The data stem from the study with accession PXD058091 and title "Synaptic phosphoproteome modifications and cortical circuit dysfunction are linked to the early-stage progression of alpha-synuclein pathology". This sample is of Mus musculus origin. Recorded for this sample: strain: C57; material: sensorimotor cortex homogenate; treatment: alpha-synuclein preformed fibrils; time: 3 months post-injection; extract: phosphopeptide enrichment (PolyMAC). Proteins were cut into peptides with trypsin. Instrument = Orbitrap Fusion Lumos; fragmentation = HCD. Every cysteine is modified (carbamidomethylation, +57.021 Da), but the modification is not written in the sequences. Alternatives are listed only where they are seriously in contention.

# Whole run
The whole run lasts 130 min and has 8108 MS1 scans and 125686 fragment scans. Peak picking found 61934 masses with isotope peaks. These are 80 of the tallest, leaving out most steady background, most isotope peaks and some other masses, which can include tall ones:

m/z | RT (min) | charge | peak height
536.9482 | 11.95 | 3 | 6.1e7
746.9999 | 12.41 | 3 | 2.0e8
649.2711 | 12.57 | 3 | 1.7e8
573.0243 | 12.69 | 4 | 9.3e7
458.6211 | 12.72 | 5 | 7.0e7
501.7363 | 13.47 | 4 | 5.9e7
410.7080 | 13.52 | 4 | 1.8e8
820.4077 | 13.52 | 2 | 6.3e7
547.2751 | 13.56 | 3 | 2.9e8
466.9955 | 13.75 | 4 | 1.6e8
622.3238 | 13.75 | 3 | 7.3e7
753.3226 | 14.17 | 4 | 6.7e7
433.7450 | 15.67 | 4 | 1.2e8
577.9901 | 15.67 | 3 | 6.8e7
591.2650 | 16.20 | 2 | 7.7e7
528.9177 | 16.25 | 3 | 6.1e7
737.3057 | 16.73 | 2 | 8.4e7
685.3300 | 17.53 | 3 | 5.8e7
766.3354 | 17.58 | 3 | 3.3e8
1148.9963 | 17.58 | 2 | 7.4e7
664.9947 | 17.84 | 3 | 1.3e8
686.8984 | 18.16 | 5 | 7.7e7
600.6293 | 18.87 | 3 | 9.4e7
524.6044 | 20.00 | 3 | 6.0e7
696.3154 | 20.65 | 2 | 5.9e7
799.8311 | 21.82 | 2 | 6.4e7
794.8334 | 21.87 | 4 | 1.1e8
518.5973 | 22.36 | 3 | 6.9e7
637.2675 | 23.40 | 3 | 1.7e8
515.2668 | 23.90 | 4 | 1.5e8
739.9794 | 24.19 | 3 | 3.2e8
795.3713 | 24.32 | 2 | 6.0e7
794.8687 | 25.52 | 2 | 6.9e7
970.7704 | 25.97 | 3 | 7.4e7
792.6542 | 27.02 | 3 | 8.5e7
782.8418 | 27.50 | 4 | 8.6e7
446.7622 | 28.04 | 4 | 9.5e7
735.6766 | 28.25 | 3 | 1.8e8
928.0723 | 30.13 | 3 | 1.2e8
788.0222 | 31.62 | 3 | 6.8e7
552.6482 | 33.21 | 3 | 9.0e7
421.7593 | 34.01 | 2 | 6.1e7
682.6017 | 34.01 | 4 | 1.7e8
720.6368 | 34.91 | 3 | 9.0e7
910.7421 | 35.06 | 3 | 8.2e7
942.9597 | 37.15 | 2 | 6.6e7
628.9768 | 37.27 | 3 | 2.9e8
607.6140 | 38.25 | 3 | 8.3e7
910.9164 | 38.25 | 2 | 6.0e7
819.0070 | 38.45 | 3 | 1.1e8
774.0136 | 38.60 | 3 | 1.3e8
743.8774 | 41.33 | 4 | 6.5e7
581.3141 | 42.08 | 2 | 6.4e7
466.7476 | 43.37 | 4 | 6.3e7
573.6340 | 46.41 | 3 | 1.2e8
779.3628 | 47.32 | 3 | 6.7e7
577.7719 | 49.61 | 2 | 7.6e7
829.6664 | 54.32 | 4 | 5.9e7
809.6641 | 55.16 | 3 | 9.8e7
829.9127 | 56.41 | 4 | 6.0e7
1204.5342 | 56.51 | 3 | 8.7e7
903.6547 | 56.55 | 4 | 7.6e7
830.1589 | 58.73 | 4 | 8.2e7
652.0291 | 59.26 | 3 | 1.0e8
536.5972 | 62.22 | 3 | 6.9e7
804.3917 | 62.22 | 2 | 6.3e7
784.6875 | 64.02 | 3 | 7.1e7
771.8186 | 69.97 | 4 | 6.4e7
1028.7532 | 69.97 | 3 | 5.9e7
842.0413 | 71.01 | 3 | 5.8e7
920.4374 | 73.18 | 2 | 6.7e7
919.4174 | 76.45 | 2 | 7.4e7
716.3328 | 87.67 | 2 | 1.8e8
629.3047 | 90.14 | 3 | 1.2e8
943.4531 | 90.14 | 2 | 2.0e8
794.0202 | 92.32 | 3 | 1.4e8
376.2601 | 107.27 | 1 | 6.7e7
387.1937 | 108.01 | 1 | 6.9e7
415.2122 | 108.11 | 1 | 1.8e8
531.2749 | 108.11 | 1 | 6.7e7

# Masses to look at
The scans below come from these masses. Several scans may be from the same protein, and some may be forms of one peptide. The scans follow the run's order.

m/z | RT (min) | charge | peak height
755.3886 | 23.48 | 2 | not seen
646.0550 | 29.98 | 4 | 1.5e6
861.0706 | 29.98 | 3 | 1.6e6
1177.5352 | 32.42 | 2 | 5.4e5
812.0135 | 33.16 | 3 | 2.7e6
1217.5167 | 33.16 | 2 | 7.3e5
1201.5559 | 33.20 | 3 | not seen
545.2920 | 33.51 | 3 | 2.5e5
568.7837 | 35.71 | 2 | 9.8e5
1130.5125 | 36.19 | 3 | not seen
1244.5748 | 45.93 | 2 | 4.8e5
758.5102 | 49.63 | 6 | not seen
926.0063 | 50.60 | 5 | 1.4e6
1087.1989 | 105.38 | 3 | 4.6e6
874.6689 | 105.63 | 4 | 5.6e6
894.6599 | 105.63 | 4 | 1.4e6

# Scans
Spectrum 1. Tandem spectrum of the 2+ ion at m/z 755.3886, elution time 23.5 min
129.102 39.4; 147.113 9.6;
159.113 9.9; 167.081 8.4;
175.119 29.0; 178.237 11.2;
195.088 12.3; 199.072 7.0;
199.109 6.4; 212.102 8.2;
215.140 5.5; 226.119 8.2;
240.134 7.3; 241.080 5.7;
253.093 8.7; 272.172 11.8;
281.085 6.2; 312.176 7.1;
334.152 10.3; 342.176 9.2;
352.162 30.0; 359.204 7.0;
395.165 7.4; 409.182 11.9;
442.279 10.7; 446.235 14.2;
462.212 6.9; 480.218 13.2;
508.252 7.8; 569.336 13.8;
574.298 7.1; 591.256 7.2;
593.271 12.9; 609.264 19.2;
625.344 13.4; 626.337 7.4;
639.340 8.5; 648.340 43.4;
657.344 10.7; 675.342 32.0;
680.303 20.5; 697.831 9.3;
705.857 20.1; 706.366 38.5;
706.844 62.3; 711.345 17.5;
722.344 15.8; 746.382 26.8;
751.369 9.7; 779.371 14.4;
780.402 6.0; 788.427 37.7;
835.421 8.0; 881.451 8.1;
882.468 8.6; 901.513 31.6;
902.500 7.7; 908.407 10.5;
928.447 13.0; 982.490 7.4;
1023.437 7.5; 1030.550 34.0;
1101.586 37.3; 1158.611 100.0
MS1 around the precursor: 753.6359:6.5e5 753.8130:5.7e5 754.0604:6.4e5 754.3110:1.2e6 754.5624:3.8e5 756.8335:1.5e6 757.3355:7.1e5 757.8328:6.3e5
Shortlist:
1. VDHGAEIITQSPSR - 99%
Source protein: Microtubule-associated protein 2 (Map2, P20357)
Peak annotations:
| m/z | ion |
|---|---|
| 175.119 | y1 |
| 195.088 | int. HG |
| 215.140 | int. IT |
| 253.093 | int. DH |
| 334.152 | b3-H2O |
| 342.176 | y3-NH3 |
| 352.162 | b3 |
| 359.204 | y3 |
| 395.165 | int. HGAE |
| 409.182 | b4 |
| 446.235 | y4 |
| 462.212 | b5-H2O |
| 480.218 | b5 |
| 574.298 | y5 |
| 591.256 | b6-H2O |
| 609.264 | b6 |
| 639.340 | y12-H2O++ |
| 648.340 | y12++ |
| 675.342 | y6 |
| 705.857 | y13++ |
| 722.344 | b7 |
| 746.382 | precursor-H2O++ |
| 788.427 | y7 |
| 835.421 | b8 |
| 901.513 | y8 |
| 1030.550 | y9 |
| 1101.586 | y10 |
| 1158.611 | y11 |

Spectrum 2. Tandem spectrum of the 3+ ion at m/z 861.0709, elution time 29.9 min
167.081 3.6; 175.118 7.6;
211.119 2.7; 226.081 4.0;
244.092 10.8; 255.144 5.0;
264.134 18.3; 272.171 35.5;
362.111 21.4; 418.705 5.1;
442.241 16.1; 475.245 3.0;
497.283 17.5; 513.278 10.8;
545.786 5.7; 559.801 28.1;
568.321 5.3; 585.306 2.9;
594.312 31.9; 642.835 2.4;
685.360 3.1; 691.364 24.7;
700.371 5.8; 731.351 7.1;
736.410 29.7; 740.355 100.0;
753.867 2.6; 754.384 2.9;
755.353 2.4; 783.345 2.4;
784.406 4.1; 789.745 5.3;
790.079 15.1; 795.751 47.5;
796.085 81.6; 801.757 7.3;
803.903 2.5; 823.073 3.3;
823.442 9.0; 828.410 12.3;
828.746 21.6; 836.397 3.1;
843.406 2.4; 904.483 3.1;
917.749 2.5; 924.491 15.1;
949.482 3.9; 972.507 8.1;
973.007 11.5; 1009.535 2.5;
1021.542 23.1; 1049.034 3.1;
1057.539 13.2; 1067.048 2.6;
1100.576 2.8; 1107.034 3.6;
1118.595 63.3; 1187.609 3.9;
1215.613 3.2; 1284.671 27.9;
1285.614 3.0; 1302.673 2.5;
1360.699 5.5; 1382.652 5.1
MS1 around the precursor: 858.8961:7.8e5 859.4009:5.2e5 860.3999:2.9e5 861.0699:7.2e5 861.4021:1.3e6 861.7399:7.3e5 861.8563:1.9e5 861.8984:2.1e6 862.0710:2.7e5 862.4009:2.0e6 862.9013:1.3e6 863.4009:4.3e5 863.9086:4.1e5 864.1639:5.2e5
Shortlist:
1. ARVDHGAEIITQS[+79.9663]PSRSSVAS[+79.9663]PR - 70%
2. ARVDHGAEIIT[+79.9663]QSPSRSSVAS[+79.9663]PR - 10%
Source protein: Microtubule-associated protein 2 (Map2, P20357), if the peptide is right
Peak annotations (top candidate):
| m/z | ion |
|---|---|
| 175.118 | y1 |
| 211.119 | b2-NH3 |
| 255.144 | y2-NH3 |
| 272.171 | y2 |
| 418.705 | b8++ |
| 442.241 | b4 |
| 475.245 | b9++ |
| 513.278 | y10-H3PO4++ |
| 685.360 | y7-H3PO4 |
| 783.345 | y7 |
| 828.410 | precursor-H3PO4+++ |
| 828.746 | precursor-H3PO4+++ isotope |
| 836.397 | b8 |
| 949.482 | b9 |
| 1360.699 | b13-H3PO4 |

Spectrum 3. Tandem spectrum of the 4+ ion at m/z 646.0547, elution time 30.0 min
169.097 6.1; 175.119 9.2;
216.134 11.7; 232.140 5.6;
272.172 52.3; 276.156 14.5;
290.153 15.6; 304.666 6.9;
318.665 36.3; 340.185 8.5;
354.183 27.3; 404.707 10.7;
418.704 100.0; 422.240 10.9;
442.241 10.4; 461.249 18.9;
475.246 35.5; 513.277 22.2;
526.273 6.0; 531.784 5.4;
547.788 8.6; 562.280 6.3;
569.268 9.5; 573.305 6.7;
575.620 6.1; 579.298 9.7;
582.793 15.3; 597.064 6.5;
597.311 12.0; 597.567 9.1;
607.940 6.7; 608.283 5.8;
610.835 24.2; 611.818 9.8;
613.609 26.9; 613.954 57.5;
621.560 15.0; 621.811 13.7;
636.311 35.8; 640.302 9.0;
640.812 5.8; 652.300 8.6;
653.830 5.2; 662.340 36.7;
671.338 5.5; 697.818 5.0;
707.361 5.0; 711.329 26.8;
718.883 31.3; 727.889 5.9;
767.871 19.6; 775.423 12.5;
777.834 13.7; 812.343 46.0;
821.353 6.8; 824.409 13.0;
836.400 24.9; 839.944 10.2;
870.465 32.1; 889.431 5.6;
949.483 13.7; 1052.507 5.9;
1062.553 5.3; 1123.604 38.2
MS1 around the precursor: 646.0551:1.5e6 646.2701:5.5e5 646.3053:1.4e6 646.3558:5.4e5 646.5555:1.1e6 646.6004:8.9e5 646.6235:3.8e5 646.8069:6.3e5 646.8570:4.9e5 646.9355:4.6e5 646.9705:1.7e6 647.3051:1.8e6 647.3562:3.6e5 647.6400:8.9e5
Shortlist:
1. ARVDHGAEIITQS[+79.9663]PSRSSVAS[+79.9663]PR - 50%
2. ARVDHGAEIIT[+79.9663]QSPSRSSVAS[+79.9663]PR - 25%
Source protein: Microtubule-associated protein 2 (Map2, P20357), if the peptide is right
Peak annotations (top candidate):
| m/z | ion |
|---|---|
| 175.119 | y1 |
| 272.172 | y2 |
| 290.153 | b5++ |
| 318.665 | b6++ |
| 354.183 | b7++ |
| 418.704 | b8++ |
| 442.241 | b4 |
| 475.246 | b9++ |
| 513.277 | y10-H3PO4++ |
| 531.784 | b10++ |
| 573.305 | b11-H2O++ |
| 579.298 | b5 |
| 621.560 | precursor-H3PO4++++ |
| 621.811 | precursor-H3PO4++++ isotope |
| 707.361 | b7 |
| 711.329 | y13-H3PO4++ |
| 767.871 | y14-H3PO4++ |
| 824.409 | y15-H3PO4++ |
| 836.400 | b8 |
| 949.483 | b9 |

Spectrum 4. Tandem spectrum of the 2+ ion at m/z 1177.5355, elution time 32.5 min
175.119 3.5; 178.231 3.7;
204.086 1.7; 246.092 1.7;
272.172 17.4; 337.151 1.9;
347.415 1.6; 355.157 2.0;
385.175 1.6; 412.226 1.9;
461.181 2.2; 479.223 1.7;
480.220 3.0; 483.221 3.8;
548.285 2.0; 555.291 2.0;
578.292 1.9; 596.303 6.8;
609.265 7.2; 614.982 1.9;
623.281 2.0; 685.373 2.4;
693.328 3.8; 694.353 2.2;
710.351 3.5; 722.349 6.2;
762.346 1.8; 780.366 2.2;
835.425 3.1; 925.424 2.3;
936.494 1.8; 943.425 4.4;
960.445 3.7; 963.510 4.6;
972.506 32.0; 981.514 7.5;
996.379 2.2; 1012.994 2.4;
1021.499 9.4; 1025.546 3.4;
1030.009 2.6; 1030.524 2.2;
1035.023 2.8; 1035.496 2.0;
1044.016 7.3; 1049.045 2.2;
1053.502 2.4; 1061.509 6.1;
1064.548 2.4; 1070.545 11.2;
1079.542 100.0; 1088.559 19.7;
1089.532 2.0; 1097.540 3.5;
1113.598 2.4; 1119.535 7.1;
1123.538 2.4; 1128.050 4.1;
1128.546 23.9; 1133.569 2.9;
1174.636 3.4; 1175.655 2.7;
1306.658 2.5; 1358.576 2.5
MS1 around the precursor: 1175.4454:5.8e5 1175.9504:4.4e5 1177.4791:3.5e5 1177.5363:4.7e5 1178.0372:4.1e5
Relative to scan 1, this peptide measures about 844.29 Da heavier. The peaks in common include scan 1's b5, b6, b7, b8 and y1.
Shortlist:
1. VDHGAEIITQS[+79.9663]PSRSSVAS[+79.9663]PR - 90%
Source protein: Microtubule-associated protein 2 (Map2, P20357)
Peak annotations:
| m/z | ion |
|---|---|
| 175.119 | y1 |
| 272.172 | y2 |
| 412.226 | y4-H3PO4 |
| 480.220 | b5 |
| 609.265 | b6 |
| 685.373 | y7-H3PO4 |
| 694.353 | a7 |
| 722.349 | b7 |
| 835.425 | b8 |
| 936.494 | b9 |
| 1021.499 | y19-H3PO4++ |
| 1025.546 | y10-H3PO4 |
| 1064.548 | b10 |
| 1123.538 | y10 |
| 1128.546 | precursor-H3PO4++ |
| 1133.569 | b11-H3PO4 |

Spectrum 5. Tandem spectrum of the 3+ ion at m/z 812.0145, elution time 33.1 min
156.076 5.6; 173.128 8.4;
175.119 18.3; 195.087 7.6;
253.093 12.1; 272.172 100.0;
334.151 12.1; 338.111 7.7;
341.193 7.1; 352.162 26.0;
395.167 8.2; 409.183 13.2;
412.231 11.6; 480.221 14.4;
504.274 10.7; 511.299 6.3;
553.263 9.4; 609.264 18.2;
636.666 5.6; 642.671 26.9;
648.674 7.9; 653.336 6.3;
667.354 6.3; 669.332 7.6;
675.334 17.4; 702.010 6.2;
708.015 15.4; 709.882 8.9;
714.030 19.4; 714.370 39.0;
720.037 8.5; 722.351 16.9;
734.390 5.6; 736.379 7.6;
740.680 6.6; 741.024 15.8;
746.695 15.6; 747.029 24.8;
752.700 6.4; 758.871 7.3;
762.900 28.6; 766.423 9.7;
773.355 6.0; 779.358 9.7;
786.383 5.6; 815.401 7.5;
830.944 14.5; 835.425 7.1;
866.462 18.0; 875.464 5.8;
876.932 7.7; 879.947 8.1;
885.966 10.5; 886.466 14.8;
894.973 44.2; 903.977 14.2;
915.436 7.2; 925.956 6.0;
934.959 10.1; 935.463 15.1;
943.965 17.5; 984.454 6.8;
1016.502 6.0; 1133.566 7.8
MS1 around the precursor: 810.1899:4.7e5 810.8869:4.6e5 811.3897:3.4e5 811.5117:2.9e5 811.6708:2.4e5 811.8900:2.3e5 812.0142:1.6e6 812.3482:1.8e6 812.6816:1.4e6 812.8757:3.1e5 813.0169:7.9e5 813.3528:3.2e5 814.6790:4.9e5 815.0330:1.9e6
Shortlist:
1. VDHGAEIITQS[+79.9663]PS[+79.9663]RSSVAS[+79.9663]PR - 30%
2. VDHGAEIITQS[+79.9663]PSRSS[+79.9663]VAS[+79.9663]PR - 25%
3. VDHGAEIITQS[+79.9663]PSRS[+79.9663]SVAS[+79.9663]PR - 25%
Source protein: Microtubule-associated protein 2 (Map2, P20357)
Peak annotations (top candidate):
| m/z | ion |
|---|---|
| 175.119 | y1 |
| 272.172 | y2 |
| 334.151 | b3-H2O |
| 338.111 | int. VAS[+79.9663] |
| 341.193 | y3-H3PO4 |
| 352.162 | b3 |
| 395.167 | int. HGAE |
| 409.183 | b4 |
| 412.231 | y4-H3PO4 |
| 480.221 | b5 |
| 511.299 | y5-H3PO4 |
| 553.263 | y10-H3PO4++ |
| 609.264 | b6 |
| 722.351 | b7 |
| 779.358 | precursor-H3PO4+++ |
| 835.425 | b8 |
| 1133.566 | b11-H3PO4 |

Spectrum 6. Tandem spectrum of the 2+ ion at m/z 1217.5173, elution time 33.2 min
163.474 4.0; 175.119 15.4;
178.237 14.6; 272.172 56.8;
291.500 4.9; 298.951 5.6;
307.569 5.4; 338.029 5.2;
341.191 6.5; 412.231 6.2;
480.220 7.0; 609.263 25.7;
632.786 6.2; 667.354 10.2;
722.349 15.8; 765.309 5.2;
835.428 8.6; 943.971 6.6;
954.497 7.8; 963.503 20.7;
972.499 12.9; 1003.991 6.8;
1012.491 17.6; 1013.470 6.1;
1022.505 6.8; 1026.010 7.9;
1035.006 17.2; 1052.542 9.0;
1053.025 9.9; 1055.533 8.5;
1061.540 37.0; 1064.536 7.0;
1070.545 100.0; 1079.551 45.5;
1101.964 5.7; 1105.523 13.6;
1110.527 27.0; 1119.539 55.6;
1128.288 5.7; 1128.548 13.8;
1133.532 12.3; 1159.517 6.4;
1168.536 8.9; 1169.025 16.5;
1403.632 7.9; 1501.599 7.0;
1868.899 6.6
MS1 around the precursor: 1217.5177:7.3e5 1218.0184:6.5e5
Shortlist:
1. VDHGAEIITQS[+79.9663]PS[+79.9663]RSSVAS[+79.9663]PR - 35%
2. VDHGAEIITQS[+79.9663]PSRS[+79.9663]SVAS[+79.9663]PR - 30%
3. VDHGAEIITQS[+79.9663]PSRSS[+79.9663]VAS[+79.9663]PR - 25%
Source protein: Microtubule-associated protein 2 (Map2, P20357)
Peak annotations (top candidate):
| m/z | ion |
|---|---|
| 175.119 | y1 |
| 272.172 | y2 |
| 341.191 | y3-H3PO4 |
| 412.231 | y4-H3PO4 |
| 480.220 | b5 |
| 609.263 | b6 |
| 722.349 | b7 |
| 835.428 | b8 |
| 1064.536 | b10 |
| 1105.523 | y10-H3PO4 |
| 1168.536 | precursor-H3PO4++ |

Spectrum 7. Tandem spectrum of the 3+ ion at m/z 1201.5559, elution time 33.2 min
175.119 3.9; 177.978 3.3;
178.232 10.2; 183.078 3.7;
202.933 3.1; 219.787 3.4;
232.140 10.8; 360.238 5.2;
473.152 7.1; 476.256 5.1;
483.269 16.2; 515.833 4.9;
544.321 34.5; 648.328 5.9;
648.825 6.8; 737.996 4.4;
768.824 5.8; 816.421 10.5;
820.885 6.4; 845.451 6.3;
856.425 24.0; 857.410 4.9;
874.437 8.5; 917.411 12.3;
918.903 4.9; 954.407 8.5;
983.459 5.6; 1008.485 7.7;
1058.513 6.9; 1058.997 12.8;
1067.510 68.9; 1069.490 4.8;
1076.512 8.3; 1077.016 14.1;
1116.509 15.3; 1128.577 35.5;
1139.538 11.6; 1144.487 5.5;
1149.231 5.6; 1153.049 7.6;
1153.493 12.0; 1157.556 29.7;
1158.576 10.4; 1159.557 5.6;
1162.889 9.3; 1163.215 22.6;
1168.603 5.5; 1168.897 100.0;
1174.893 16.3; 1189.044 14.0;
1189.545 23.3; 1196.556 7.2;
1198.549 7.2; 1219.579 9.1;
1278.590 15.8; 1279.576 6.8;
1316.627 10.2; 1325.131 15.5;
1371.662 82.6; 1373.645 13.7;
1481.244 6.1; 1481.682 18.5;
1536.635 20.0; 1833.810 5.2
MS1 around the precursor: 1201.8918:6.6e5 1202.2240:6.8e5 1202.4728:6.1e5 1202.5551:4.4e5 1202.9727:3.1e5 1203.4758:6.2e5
Shortlist:
1. ASAPRPPPAPADGADPAPVEESEARPDGEGS[+79.9663]PSKGR - 90%
Source protein: Breakpoint cluster region protein (Bcr, Q6PAJ1)
Peak annotations:
| m/z | ion |
|---|---|
| 175.119 | y1 |
| 232.140 | y2 |
| 360.238 | y3 |
| 483.269 | b5 |
| 544.321 | y5 |
| 648.328 | y13-H3PO4++ |
| 648.825 | y13-H3PO4++ isotope |
| 820.885 | y16-H3PO4++ |
| 845.451 | b9 |
| 856.425 | y9-H3PO4 |
| 954.407 | y9 |
| 983.459 | y19-H3PO4++ |
| 1067.510 | y21-H3PO4++ |
| 1116.509 | y21++ |
| 1128.577 | b12 |
| 1168.897 | precursor-H3PO4+++ |
| 1189.044 | y24-H3PO4++ |
| 1189.545 | y24-H3PO4++ isotope |
| 1316.627 | b27-NH3++ |
| 1325.131 | b27++ |
| 1371.662 | b15 |

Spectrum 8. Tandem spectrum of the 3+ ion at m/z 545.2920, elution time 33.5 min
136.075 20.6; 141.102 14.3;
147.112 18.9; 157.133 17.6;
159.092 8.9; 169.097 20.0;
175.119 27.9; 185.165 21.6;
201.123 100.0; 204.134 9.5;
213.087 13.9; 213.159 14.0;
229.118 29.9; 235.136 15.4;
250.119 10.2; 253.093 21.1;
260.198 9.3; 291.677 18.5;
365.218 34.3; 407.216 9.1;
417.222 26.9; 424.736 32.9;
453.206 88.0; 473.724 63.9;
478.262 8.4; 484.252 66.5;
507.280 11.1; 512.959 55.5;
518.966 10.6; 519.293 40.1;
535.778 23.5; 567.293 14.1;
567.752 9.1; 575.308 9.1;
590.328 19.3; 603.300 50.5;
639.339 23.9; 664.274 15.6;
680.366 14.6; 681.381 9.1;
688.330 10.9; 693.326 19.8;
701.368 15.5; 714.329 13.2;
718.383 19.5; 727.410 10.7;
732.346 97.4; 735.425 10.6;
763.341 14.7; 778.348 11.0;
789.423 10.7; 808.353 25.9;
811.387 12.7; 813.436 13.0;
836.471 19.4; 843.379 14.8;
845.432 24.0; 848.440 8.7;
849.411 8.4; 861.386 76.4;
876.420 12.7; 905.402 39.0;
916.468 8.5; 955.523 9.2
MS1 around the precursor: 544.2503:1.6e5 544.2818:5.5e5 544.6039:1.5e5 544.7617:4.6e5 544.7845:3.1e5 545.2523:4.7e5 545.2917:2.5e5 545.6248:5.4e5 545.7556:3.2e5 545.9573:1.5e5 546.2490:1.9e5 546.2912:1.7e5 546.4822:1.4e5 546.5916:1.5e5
Shortlist:
1. KTTAASGDLAQAPGAFK - 90%
Source protein: Microtubule-associated protein 2 (Map2, P20357)
Peak annotations:
| m/z | ion |
|---|---|
| 147.112 | y1 |
| 365.218 | y3 |
| 519.293 | y5 |
| 590.328 | y6 |
| 714.329 | b8-H2O |
| 718.383 | y7 |
| 732.346 | b8 |
| 789.423 | y8 |
| 845.432 | b9 |
| 916.468 | b10 |

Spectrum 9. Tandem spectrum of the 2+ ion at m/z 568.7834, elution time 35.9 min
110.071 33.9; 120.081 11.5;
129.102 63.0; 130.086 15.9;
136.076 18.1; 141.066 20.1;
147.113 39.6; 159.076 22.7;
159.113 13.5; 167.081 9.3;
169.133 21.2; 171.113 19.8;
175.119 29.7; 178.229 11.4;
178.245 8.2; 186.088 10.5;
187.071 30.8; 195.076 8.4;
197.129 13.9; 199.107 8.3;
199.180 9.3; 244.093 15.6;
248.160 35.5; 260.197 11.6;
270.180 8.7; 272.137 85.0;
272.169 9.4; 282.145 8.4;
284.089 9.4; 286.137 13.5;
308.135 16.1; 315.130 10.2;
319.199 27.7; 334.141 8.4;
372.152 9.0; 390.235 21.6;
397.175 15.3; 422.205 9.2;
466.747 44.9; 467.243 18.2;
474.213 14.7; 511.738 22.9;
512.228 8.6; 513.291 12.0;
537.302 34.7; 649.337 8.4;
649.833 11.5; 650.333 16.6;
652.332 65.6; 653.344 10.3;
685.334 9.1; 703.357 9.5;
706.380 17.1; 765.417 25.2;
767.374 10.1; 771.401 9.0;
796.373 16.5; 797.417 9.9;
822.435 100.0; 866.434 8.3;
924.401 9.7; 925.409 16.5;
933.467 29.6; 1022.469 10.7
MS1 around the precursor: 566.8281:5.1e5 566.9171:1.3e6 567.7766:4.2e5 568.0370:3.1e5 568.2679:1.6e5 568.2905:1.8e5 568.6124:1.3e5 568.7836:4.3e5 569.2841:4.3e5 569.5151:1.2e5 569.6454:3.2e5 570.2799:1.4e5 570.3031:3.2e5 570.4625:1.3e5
Shortlist:
1. ADQGLDFAATK - 99%
Source protein: Microtubule-associated protein 2 (Map2, P20357)
Peak annotations:
| m/z | ion |
|---|---|
| 120.081 | immonium F |
| 129.102 | y1-H2O |
| 130.086 | y1-NH3 |
| 147.113 | y1 |
| 159.076 | a2 |
| 171.113 | int. GL |
| 186.088 | int. QG |
| 187.071 | b2 |
| 244.093 | int. DQ |
| 248.160 | y2 |
| 315.130 | b3 |
| 319.199 | y3 |
| 334.141 | int. DFA |
| 372.152 | b4 |
| 390.235 | y4 |
| 466.747 | y9-H2O++ |
| 467.243 | y9-NH3++ |
| 537.302 | y5 |
| 652.332 | y6 |
| 765.417 | y7 |
| 822.435 | y8 |
| 933.467 | y9-NH3 |

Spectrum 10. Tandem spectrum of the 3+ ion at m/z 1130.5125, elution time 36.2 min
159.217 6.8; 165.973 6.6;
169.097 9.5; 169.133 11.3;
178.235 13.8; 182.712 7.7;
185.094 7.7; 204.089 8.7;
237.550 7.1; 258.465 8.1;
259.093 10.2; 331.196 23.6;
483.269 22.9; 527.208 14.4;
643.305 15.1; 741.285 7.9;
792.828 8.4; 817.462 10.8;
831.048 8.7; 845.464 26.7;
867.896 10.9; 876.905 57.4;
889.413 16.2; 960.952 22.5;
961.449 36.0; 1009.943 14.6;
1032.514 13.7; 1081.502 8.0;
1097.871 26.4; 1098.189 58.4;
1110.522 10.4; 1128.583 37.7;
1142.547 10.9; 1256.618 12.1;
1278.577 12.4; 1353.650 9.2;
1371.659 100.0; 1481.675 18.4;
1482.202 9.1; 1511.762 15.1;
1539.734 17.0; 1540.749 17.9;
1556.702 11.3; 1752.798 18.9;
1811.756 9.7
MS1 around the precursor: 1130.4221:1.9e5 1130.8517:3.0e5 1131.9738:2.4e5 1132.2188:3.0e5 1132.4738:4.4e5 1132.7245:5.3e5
Against scan 7, the neutral mass is about 213.13 Da lighter. The peaks in common include scan 7's b5, b9, b12 and b15. Shifted by that mass, divided by the ion's charge: scan 7's y5 to 331.196 (y3 here), y9 to 741.285 (y7 here), y21++ to 1009.943 (y19++ here).
Shortlist:
1. ASAPRPPPAPADGADPAPVEESEARPDGEGS[+79.9663]PSK - 85%
Source protein: Breakpoint cluster region protein (Bcr, Q6PAJ1)
Peak annotations:
| m/z | ion |
|---|---|
| 169.097 | int. AP |
| 185.094 | int. PS |
| 259.093 | int. EE |
| 331.196 | y3 |
| 483.269 | b5 |
| 527.208 | int. PADGAD |
| 643.305 | y7-H3PO4 |
| 741.285 | y7 |
| 845.464 | b9 |
| 876.905 | y17-H3PO4++ |
| 960.952 | y19-H3PO4++ |
| 961.449 | y19-H3PO4++ isotope |
| 1009.943 | y19++ |
| 1097.871 | precursor-H3PO4+++ |
| 1128.583 | b12 |
| 1256.618 | b14 |
| 1353.650 | b28++ |
| 1371.659 | b15 |
| 1511.762 | a17 |
| 1539.734 | b17 |
| 1540.749 | b17 isotope |
| 1556.702 | y15-H3PO4 |
| 1752.798 | y17-H3PO4 |

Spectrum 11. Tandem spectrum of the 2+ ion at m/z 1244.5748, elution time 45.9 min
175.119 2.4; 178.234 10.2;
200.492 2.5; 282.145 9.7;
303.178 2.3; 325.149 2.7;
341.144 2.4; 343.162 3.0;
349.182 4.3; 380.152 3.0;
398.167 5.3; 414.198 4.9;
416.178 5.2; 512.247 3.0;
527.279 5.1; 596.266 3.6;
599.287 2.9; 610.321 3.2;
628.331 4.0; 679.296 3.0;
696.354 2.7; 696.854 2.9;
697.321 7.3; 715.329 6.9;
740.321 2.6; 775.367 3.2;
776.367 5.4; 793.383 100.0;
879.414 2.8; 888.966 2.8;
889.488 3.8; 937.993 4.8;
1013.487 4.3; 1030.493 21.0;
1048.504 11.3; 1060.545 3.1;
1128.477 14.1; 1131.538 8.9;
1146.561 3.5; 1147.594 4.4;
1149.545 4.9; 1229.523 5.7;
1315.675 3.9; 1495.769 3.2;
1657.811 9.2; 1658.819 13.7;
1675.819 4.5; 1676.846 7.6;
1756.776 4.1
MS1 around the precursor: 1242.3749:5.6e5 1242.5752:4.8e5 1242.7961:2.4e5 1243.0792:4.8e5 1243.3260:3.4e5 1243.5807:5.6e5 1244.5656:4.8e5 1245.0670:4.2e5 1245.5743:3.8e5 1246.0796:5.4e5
Shortlist:
1. SGTSTPTTPGSTAITPGT[+79.9663]PPSYSSR - 80%
2. SGTSTPTTPGSTAIT[+79.9663]PGTPPSYSSR - 5%
Source protein: Microtubule-associated protein 2 (Map2, P20357)
Peak annotations (top candidate):
| m/z | ion |
|---|---|
| 175.119 | y1 |
| 282.145 | int. PPS |
| 343.162 | int. TPGS |
| 349.182 | y3 |
| 414.198 | int. PGSTA |
| 416.178 | b5-H2O |
| 512.247 | y4 |
| 527.279 | int. PGSTAI |
| 599.287 | y5 |
| 679.296 | y6-NH3 |
| 715.329 | b8-H2O |
| 775.367 | y7-H2O |
| 776.367 | y7-NH3 |
| 793.383 | y7 |
| 1030.493 | y10-H3PO4 |
| 1128.477 | y10 |
| 1131.538 | y11-H3PO4 |
| 1229.523 | y11 |
| 1315.675 | y13-H3PO4 |
| 1657.811 | y17-H3PO4 |
| 1658.819 | y17-H3PO4 isotope |

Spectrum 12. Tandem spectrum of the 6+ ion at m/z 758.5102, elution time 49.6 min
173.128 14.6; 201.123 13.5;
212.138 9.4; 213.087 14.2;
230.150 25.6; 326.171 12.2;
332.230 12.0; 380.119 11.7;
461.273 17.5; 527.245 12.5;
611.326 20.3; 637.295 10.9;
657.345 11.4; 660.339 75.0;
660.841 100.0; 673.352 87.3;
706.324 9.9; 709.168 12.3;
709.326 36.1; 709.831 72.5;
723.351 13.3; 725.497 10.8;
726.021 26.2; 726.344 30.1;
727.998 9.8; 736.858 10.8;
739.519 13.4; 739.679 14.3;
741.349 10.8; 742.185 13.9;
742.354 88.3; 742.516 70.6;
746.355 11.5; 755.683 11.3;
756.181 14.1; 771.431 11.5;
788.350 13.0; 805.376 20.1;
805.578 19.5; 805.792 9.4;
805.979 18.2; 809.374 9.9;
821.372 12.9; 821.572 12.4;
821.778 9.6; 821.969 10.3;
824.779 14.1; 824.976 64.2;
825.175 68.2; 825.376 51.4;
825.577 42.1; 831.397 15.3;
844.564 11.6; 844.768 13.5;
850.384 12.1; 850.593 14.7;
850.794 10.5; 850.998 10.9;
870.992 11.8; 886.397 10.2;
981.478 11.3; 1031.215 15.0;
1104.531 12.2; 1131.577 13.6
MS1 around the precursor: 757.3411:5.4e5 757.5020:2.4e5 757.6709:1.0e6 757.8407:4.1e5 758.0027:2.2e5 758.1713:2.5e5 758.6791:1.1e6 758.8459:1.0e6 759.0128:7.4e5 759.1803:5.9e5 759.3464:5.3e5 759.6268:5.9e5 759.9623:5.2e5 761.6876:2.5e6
Shortlist: unidentified

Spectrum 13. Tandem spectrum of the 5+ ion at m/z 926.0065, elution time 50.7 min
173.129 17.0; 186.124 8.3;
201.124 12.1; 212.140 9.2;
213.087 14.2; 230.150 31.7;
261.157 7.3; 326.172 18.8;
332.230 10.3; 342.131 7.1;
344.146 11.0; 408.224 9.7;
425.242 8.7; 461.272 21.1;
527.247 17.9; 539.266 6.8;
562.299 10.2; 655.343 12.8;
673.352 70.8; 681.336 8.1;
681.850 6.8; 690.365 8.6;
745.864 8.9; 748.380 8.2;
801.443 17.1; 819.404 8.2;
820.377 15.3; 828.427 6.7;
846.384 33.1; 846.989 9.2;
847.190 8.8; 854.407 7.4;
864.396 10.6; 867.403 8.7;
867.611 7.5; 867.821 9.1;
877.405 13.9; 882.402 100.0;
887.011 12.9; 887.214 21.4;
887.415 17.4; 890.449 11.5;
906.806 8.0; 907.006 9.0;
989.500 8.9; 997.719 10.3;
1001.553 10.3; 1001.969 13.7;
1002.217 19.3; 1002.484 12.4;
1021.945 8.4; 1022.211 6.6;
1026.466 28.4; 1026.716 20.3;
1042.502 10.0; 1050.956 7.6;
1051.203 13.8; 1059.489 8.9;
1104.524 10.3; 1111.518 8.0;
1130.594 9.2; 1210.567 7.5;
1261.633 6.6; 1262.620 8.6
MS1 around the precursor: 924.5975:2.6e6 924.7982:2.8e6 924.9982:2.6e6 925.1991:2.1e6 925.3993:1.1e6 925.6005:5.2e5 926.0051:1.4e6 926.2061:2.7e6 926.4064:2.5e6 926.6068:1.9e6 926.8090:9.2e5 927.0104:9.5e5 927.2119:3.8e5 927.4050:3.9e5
Shortlist:
1. VTKPDLVHQEAVDKEES[+79.9663]YES[+79.9663]S[+79.9663]GEHESLTMESLKPDEGKK - 20%
2. VTKPDLVHQEAVDKEES[+79.9663]YES[+79.9663]SGEHES[+79.9663]LTMESLKPDEGKK - 15%
3. VTKPDLVHQEAVDKEESY[+79.9663]ES[+79.9663]S[+79.9663]GEHESLTMESLKPDEGKK - 10%
4. VTKPDLVHQEAVDKEES[+79.9663]Y[+79.9663]ESS[+79.9663]GEHESLTMESLKPDEGKK - 10%
Source protein: Microtubule-associated protein 2 (Map2, P20357), if the peptide is right
Peak annotations (top candidate):
| m/z | ion |
|---|---|
| 173.129 | a2 |
| 201.124 | b2 |
| 326.172 | int. PDL |
| 332.230 | y3 |
| 342.131 | int. PDE |
| 425.242 | int. PDLV |
| 461.272 | y4 |
| 527.247 | int. PDEGK |
| 562.299 | int. PDLVH |
| 655.343 | y6-H2O |
| 673.352 | y6 |
| 681.850 | y12++ |
| 801.443 | y7 |
| 1001.553 | y9 |
| 1042.502 | y19-H3PO4++ |
| 1130.594 | y10 |
| 1261.633 | y11 |

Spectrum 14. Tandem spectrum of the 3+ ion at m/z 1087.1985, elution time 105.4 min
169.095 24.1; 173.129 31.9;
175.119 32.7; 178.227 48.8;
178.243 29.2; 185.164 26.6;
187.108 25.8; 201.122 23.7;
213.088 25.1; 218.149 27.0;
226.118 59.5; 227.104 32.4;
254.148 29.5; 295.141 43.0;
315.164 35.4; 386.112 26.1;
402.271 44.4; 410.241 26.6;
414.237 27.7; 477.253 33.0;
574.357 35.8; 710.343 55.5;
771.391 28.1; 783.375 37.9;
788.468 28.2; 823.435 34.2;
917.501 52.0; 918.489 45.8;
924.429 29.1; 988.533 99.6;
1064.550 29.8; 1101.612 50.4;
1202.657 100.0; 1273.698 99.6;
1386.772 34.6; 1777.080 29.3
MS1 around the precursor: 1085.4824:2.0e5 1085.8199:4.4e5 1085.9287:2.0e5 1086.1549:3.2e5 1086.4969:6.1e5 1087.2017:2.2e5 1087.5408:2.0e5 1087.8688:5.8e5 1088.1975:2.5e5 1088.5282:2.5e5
Shortlist:
1. LSNVSSS[+79.9663]GSINLLES[+79.9663]PQLATLAEDVTAALAK - 20%
2. LSNVSSSGS[+79.9663]INLLES[+79.9663]PQLATLAEDVTAALAK - 20%
3. LSNVSS[+79.9663]SGSINLLES[+79.9663]PQLATLAEDVTAALAK - 20%
4. LSNVS[+79.9663]SSGSINLLES[+79.9663]PQLATLAEDVTAALAK - 10%
Source protein: Microtubule-associated protein 2 (Map2, P20357), if the peptide is right
Peak annotations (top candidate):
| m/z | ion |
|---|---|
| 169.095 | int. VS-H2O |
| 173.129 | a2 |
| 187.108 | int. VS |
| 201.122 | b2 |
| 218.149 | y2 |
| 226.118 | int. PQ |
| 315.164 | b3 |
| 402.271 | y4 |
| 410.241 | int. PQLA |
| 414.237 | b4 |
| 574.357 | y6 |
| 917.501 | y9 |
| 988.533 | y10 |
| 1101.612 | y11 |
| 1202.657 | y12 |
| 1273.698 | y13 |
| 1386.772 | y14 |

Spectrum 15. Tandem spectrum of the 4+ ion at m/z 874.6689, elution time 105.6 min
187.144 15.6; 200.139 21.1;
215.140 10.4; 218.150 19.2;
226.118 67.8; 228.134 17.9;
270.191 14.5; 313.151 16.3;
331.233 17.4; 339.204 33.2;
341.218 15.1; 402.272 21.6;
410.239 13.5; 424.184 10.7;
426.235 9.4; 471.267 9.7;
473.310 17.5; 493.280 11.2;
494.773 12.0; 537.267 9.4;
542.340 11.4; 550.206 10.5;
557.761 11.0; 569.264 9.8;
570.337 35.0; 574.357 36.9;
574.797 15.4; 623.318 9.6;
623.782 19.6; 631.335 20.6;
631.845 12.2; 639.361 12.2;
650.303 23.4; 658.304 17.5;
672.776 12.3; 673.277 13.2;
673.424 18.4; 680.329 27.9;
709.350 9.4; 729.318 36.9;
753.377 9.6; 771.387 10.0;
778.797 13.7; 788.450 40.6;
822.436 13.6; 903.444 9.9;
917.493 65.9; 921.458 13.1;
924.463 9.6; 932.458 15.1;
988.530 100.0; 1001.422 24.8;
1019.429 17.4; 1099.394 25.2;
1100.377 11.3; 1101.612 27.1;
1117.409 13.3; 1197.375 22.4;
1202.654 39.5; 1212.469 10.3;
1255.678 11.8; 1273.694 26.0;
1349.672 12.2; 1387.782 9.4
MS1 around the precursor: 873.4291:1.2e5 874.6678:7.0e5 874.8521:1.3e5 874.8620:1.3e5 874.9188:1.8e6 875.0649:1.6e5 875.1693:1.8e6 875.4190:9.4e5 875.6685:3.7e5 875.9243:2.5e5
Shortlist:
1. RLSNVS[+79.9663]S[+79.9663]S[+79.9663]GSINLLESPQLATLAEDVTAALAK - 60%
2. RLSNVS[+79.9663]S[+79.9663]SGS[+79.9663]INLLESPQLATLAEDVTAALAK - 10%
3. RLSNVS[+79.9663]SS[+79.9663]GS[+79.9663]INLLESPQLATLAEDVTAALAK - 10%
Source protein: Microtubule-associated protein 2 (Map2, P20357)
Peak annotations (top candidate):
| m/z | ion |
|---|---|
| 187.144 | int. TL-CO |
| 200.139 | y2-H2O |
| 215.140 | int. TL |
| 218.150 | y2 |
| 226.118 | int. PQ |
| 228.134 | int. IN |
| 270.191 | b2 |
| 313.151 | int. SPQ |
| 331.233 | y3 |
| 339.204 | int. PQL |
| 341.218 | int. INL |
| 402.272 | y4 |
| 410.239 | int. PQLA |
| 426.235 | int. SPQL |
| 471.267 | b4 |
| 473.310 | y5 |
| 494.773 | y10++ |
| 542.340 | a5 |
| 570.337 | b5 |
| 574.357 | y6 |
| 639.361 | b6-H3PO4 |
| 672.776 | b12-H3PO4++ |
| 673.277 | b12-H3PO4++ isotope |
| 673.424 | y7 |
| 729.318 | b13-H3PO4++ |
| 788.450 | y8 |
| 917.493 | y9 |
| 988.530 | y10 |
| 1101.612 | y11 |
| 1117.409 | b10-H3PO4 |
| 1197.375 | b10-H2O |
| 1202.654 | y12 |
| 1255.678 | y13-H2O |
| 1273.694 | y13 |

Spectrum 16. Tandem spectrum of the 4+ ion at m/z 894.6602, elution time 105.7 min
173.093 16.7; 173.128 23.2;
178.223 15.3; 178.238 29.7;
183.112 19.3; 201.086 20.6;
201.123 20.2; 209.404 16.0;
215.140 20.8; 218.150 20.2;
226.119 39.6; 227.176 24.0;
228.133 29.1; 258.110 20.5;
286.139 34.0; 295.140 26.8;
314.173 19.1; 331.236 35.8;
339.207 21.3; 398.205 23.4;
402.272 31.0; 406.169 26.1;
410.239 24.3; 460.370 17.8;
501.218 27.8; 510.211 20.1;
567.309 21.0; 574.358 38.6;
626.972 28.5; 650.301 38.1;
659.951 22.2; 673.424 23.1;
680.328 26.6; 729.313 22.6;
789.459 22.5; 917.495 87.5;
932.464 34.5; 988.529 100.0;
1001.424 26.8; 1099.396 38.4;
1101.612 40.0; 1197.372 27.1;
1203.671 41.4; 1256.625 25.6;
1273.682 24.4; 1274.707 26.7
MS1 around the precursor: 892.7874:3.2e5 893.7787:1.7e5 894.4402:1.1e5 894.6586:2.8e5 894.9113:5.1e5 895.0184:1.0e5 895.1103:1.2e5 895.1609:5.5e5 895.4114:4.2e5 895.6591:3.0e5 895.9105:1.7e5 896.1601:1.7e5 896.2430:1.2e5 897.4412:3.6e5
Shortlist:
1. RLS[+79.9663]NVSS[+79.9663]S[+79.9663]GSINLLES[+79.9663]PQLATLAEDVTAALAK - 20%
2. RLS[+79.9663]NVS[+79.9663]S[+79.9663]SGSINLLES[+79.9663]PQLATLAEDVTAALAK - 20%
3. RLS[+79.9663]NVS[+79.9663]SS[+79.9663]GSINLLES[+79.9663]PQLATLAEDVTAALAK - 15%
4. RLS[+79.9663]NVSSS[+79.9663]GS[+79.9663]INLLES[+79.9663]PQLATLAEDVTAALAK - 10%
Source protein: Microtubule-associated protein 2 (Map2, P20357), if the peptide is right
Peak annotations (top candidate):
| m/z | ion |
|---|---|
| 201.123 | y2-NH3 |
| 218.150 | y2 |
| 314.173 | int. LAE |
| 331.236 | y3 |
| 402.272 | y4 |
| 410.239 | int. PQLA |
| 574.358 | y6 |
| 650.301 | b5 |
| 673.424 | y7 |
| 729.313 | b13-H3PO4++ |
| 917.495 | y9 |
| 988.529 | y10 |
| 1101.612 | y11 |
| 1197.372 | b10-H2O |
| 1273.682 | y13 |

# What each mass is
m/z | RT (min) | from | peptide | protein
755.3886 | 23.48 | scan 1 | VDHGAEIITQSPSR | Map2
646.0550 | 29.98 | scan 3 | ARVDHGAEIITQS[+79.9663]PSRSSVAS[+79.9663]PR (uncertain) | Map2, if the peptide is right
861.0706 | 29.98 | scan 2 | ARVDHGAEIITQS[+79.9663]PSRSSVAS[+79.9663]PR (uncertain) | Map2, if the peptide is right
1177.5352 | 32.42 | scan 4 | VDHGAEIITQS[+79.9663]PSRSSVAS[+79.9663]PR | Map2
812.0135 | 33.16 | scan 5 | VDHGAEIITQS[+79.9663]PS[+79.9663]RSSVAS[+79.9663]PR (site uncertain) | Map2
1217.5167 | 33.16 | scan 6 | VDHGAEIITQS[+79.9663]PS[+79.9663]RSSVAS[+79.9663]PR (site uncertain) | Map2
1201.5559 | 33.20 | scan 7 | ASAPRPPPAPADGADPAPVEESEARPDGEGS[+79.9663]PSKGR | Bcr
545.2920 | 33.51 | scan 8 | KTTAASGDLAQAPGAFK | Map2
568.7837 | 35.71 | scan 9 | ADQGLDFAATK | Map2
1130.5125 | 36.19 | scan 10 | ASAPRPPPAPADGADPAPVEESEARPDGEGS[+79.9663]PSK | Bcr
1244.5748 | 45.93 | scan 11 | SGTSTPTTPGSTAITPGT[+79.9663]PPSYSSR (site uncertain) | Map2
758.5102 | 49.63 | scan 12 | unknown | -
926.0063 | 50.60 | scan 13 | VTKPDLVHQEAVDKEES[+79.9663]YES[+79.9663]S[+79.9663]GEHESLTMESLKPDEGKK (only a guess) | Map2, if the peptide is right
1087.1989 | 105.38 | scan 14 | LSNVSSS[+79.9663]GSINLLES[+79.9663]PQLATLAEDVTAALAK (only a guess) | Map2, if the peptide is right
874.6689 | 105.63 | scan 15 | RLSNVS[+79.9663]S[+79.9663]S[+79.9663]GSINLLESPQLATLAEDVTAALAK (site uncertain) | Map2
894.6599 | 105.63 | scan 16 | RLS[+79.9663]NVSS[+79.9663]S[+79.9663]GSINLLES[+79.9663]PQLATLAEDVTAALAK (only a guess) | Map2, if the peptide is right

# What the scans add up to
- Scans 1, 4, 5, 6, 8, 9, 11 and 15: 6 peptides of Microtubule-associated protein 2 (Map2, P20357). These scans cover residues 1036-1046, 1510-1526, 1592-1616 and 1773-1825 of its 1828 residues. Scans 2, 3, 13, 14 and 16 may belong here too.
- Scans 7 and 10: 2 peptides of Breakpoint cluster region protein (Bcr, Q6PAJ1). These scans cover residues 92-127 of its 1270 residues.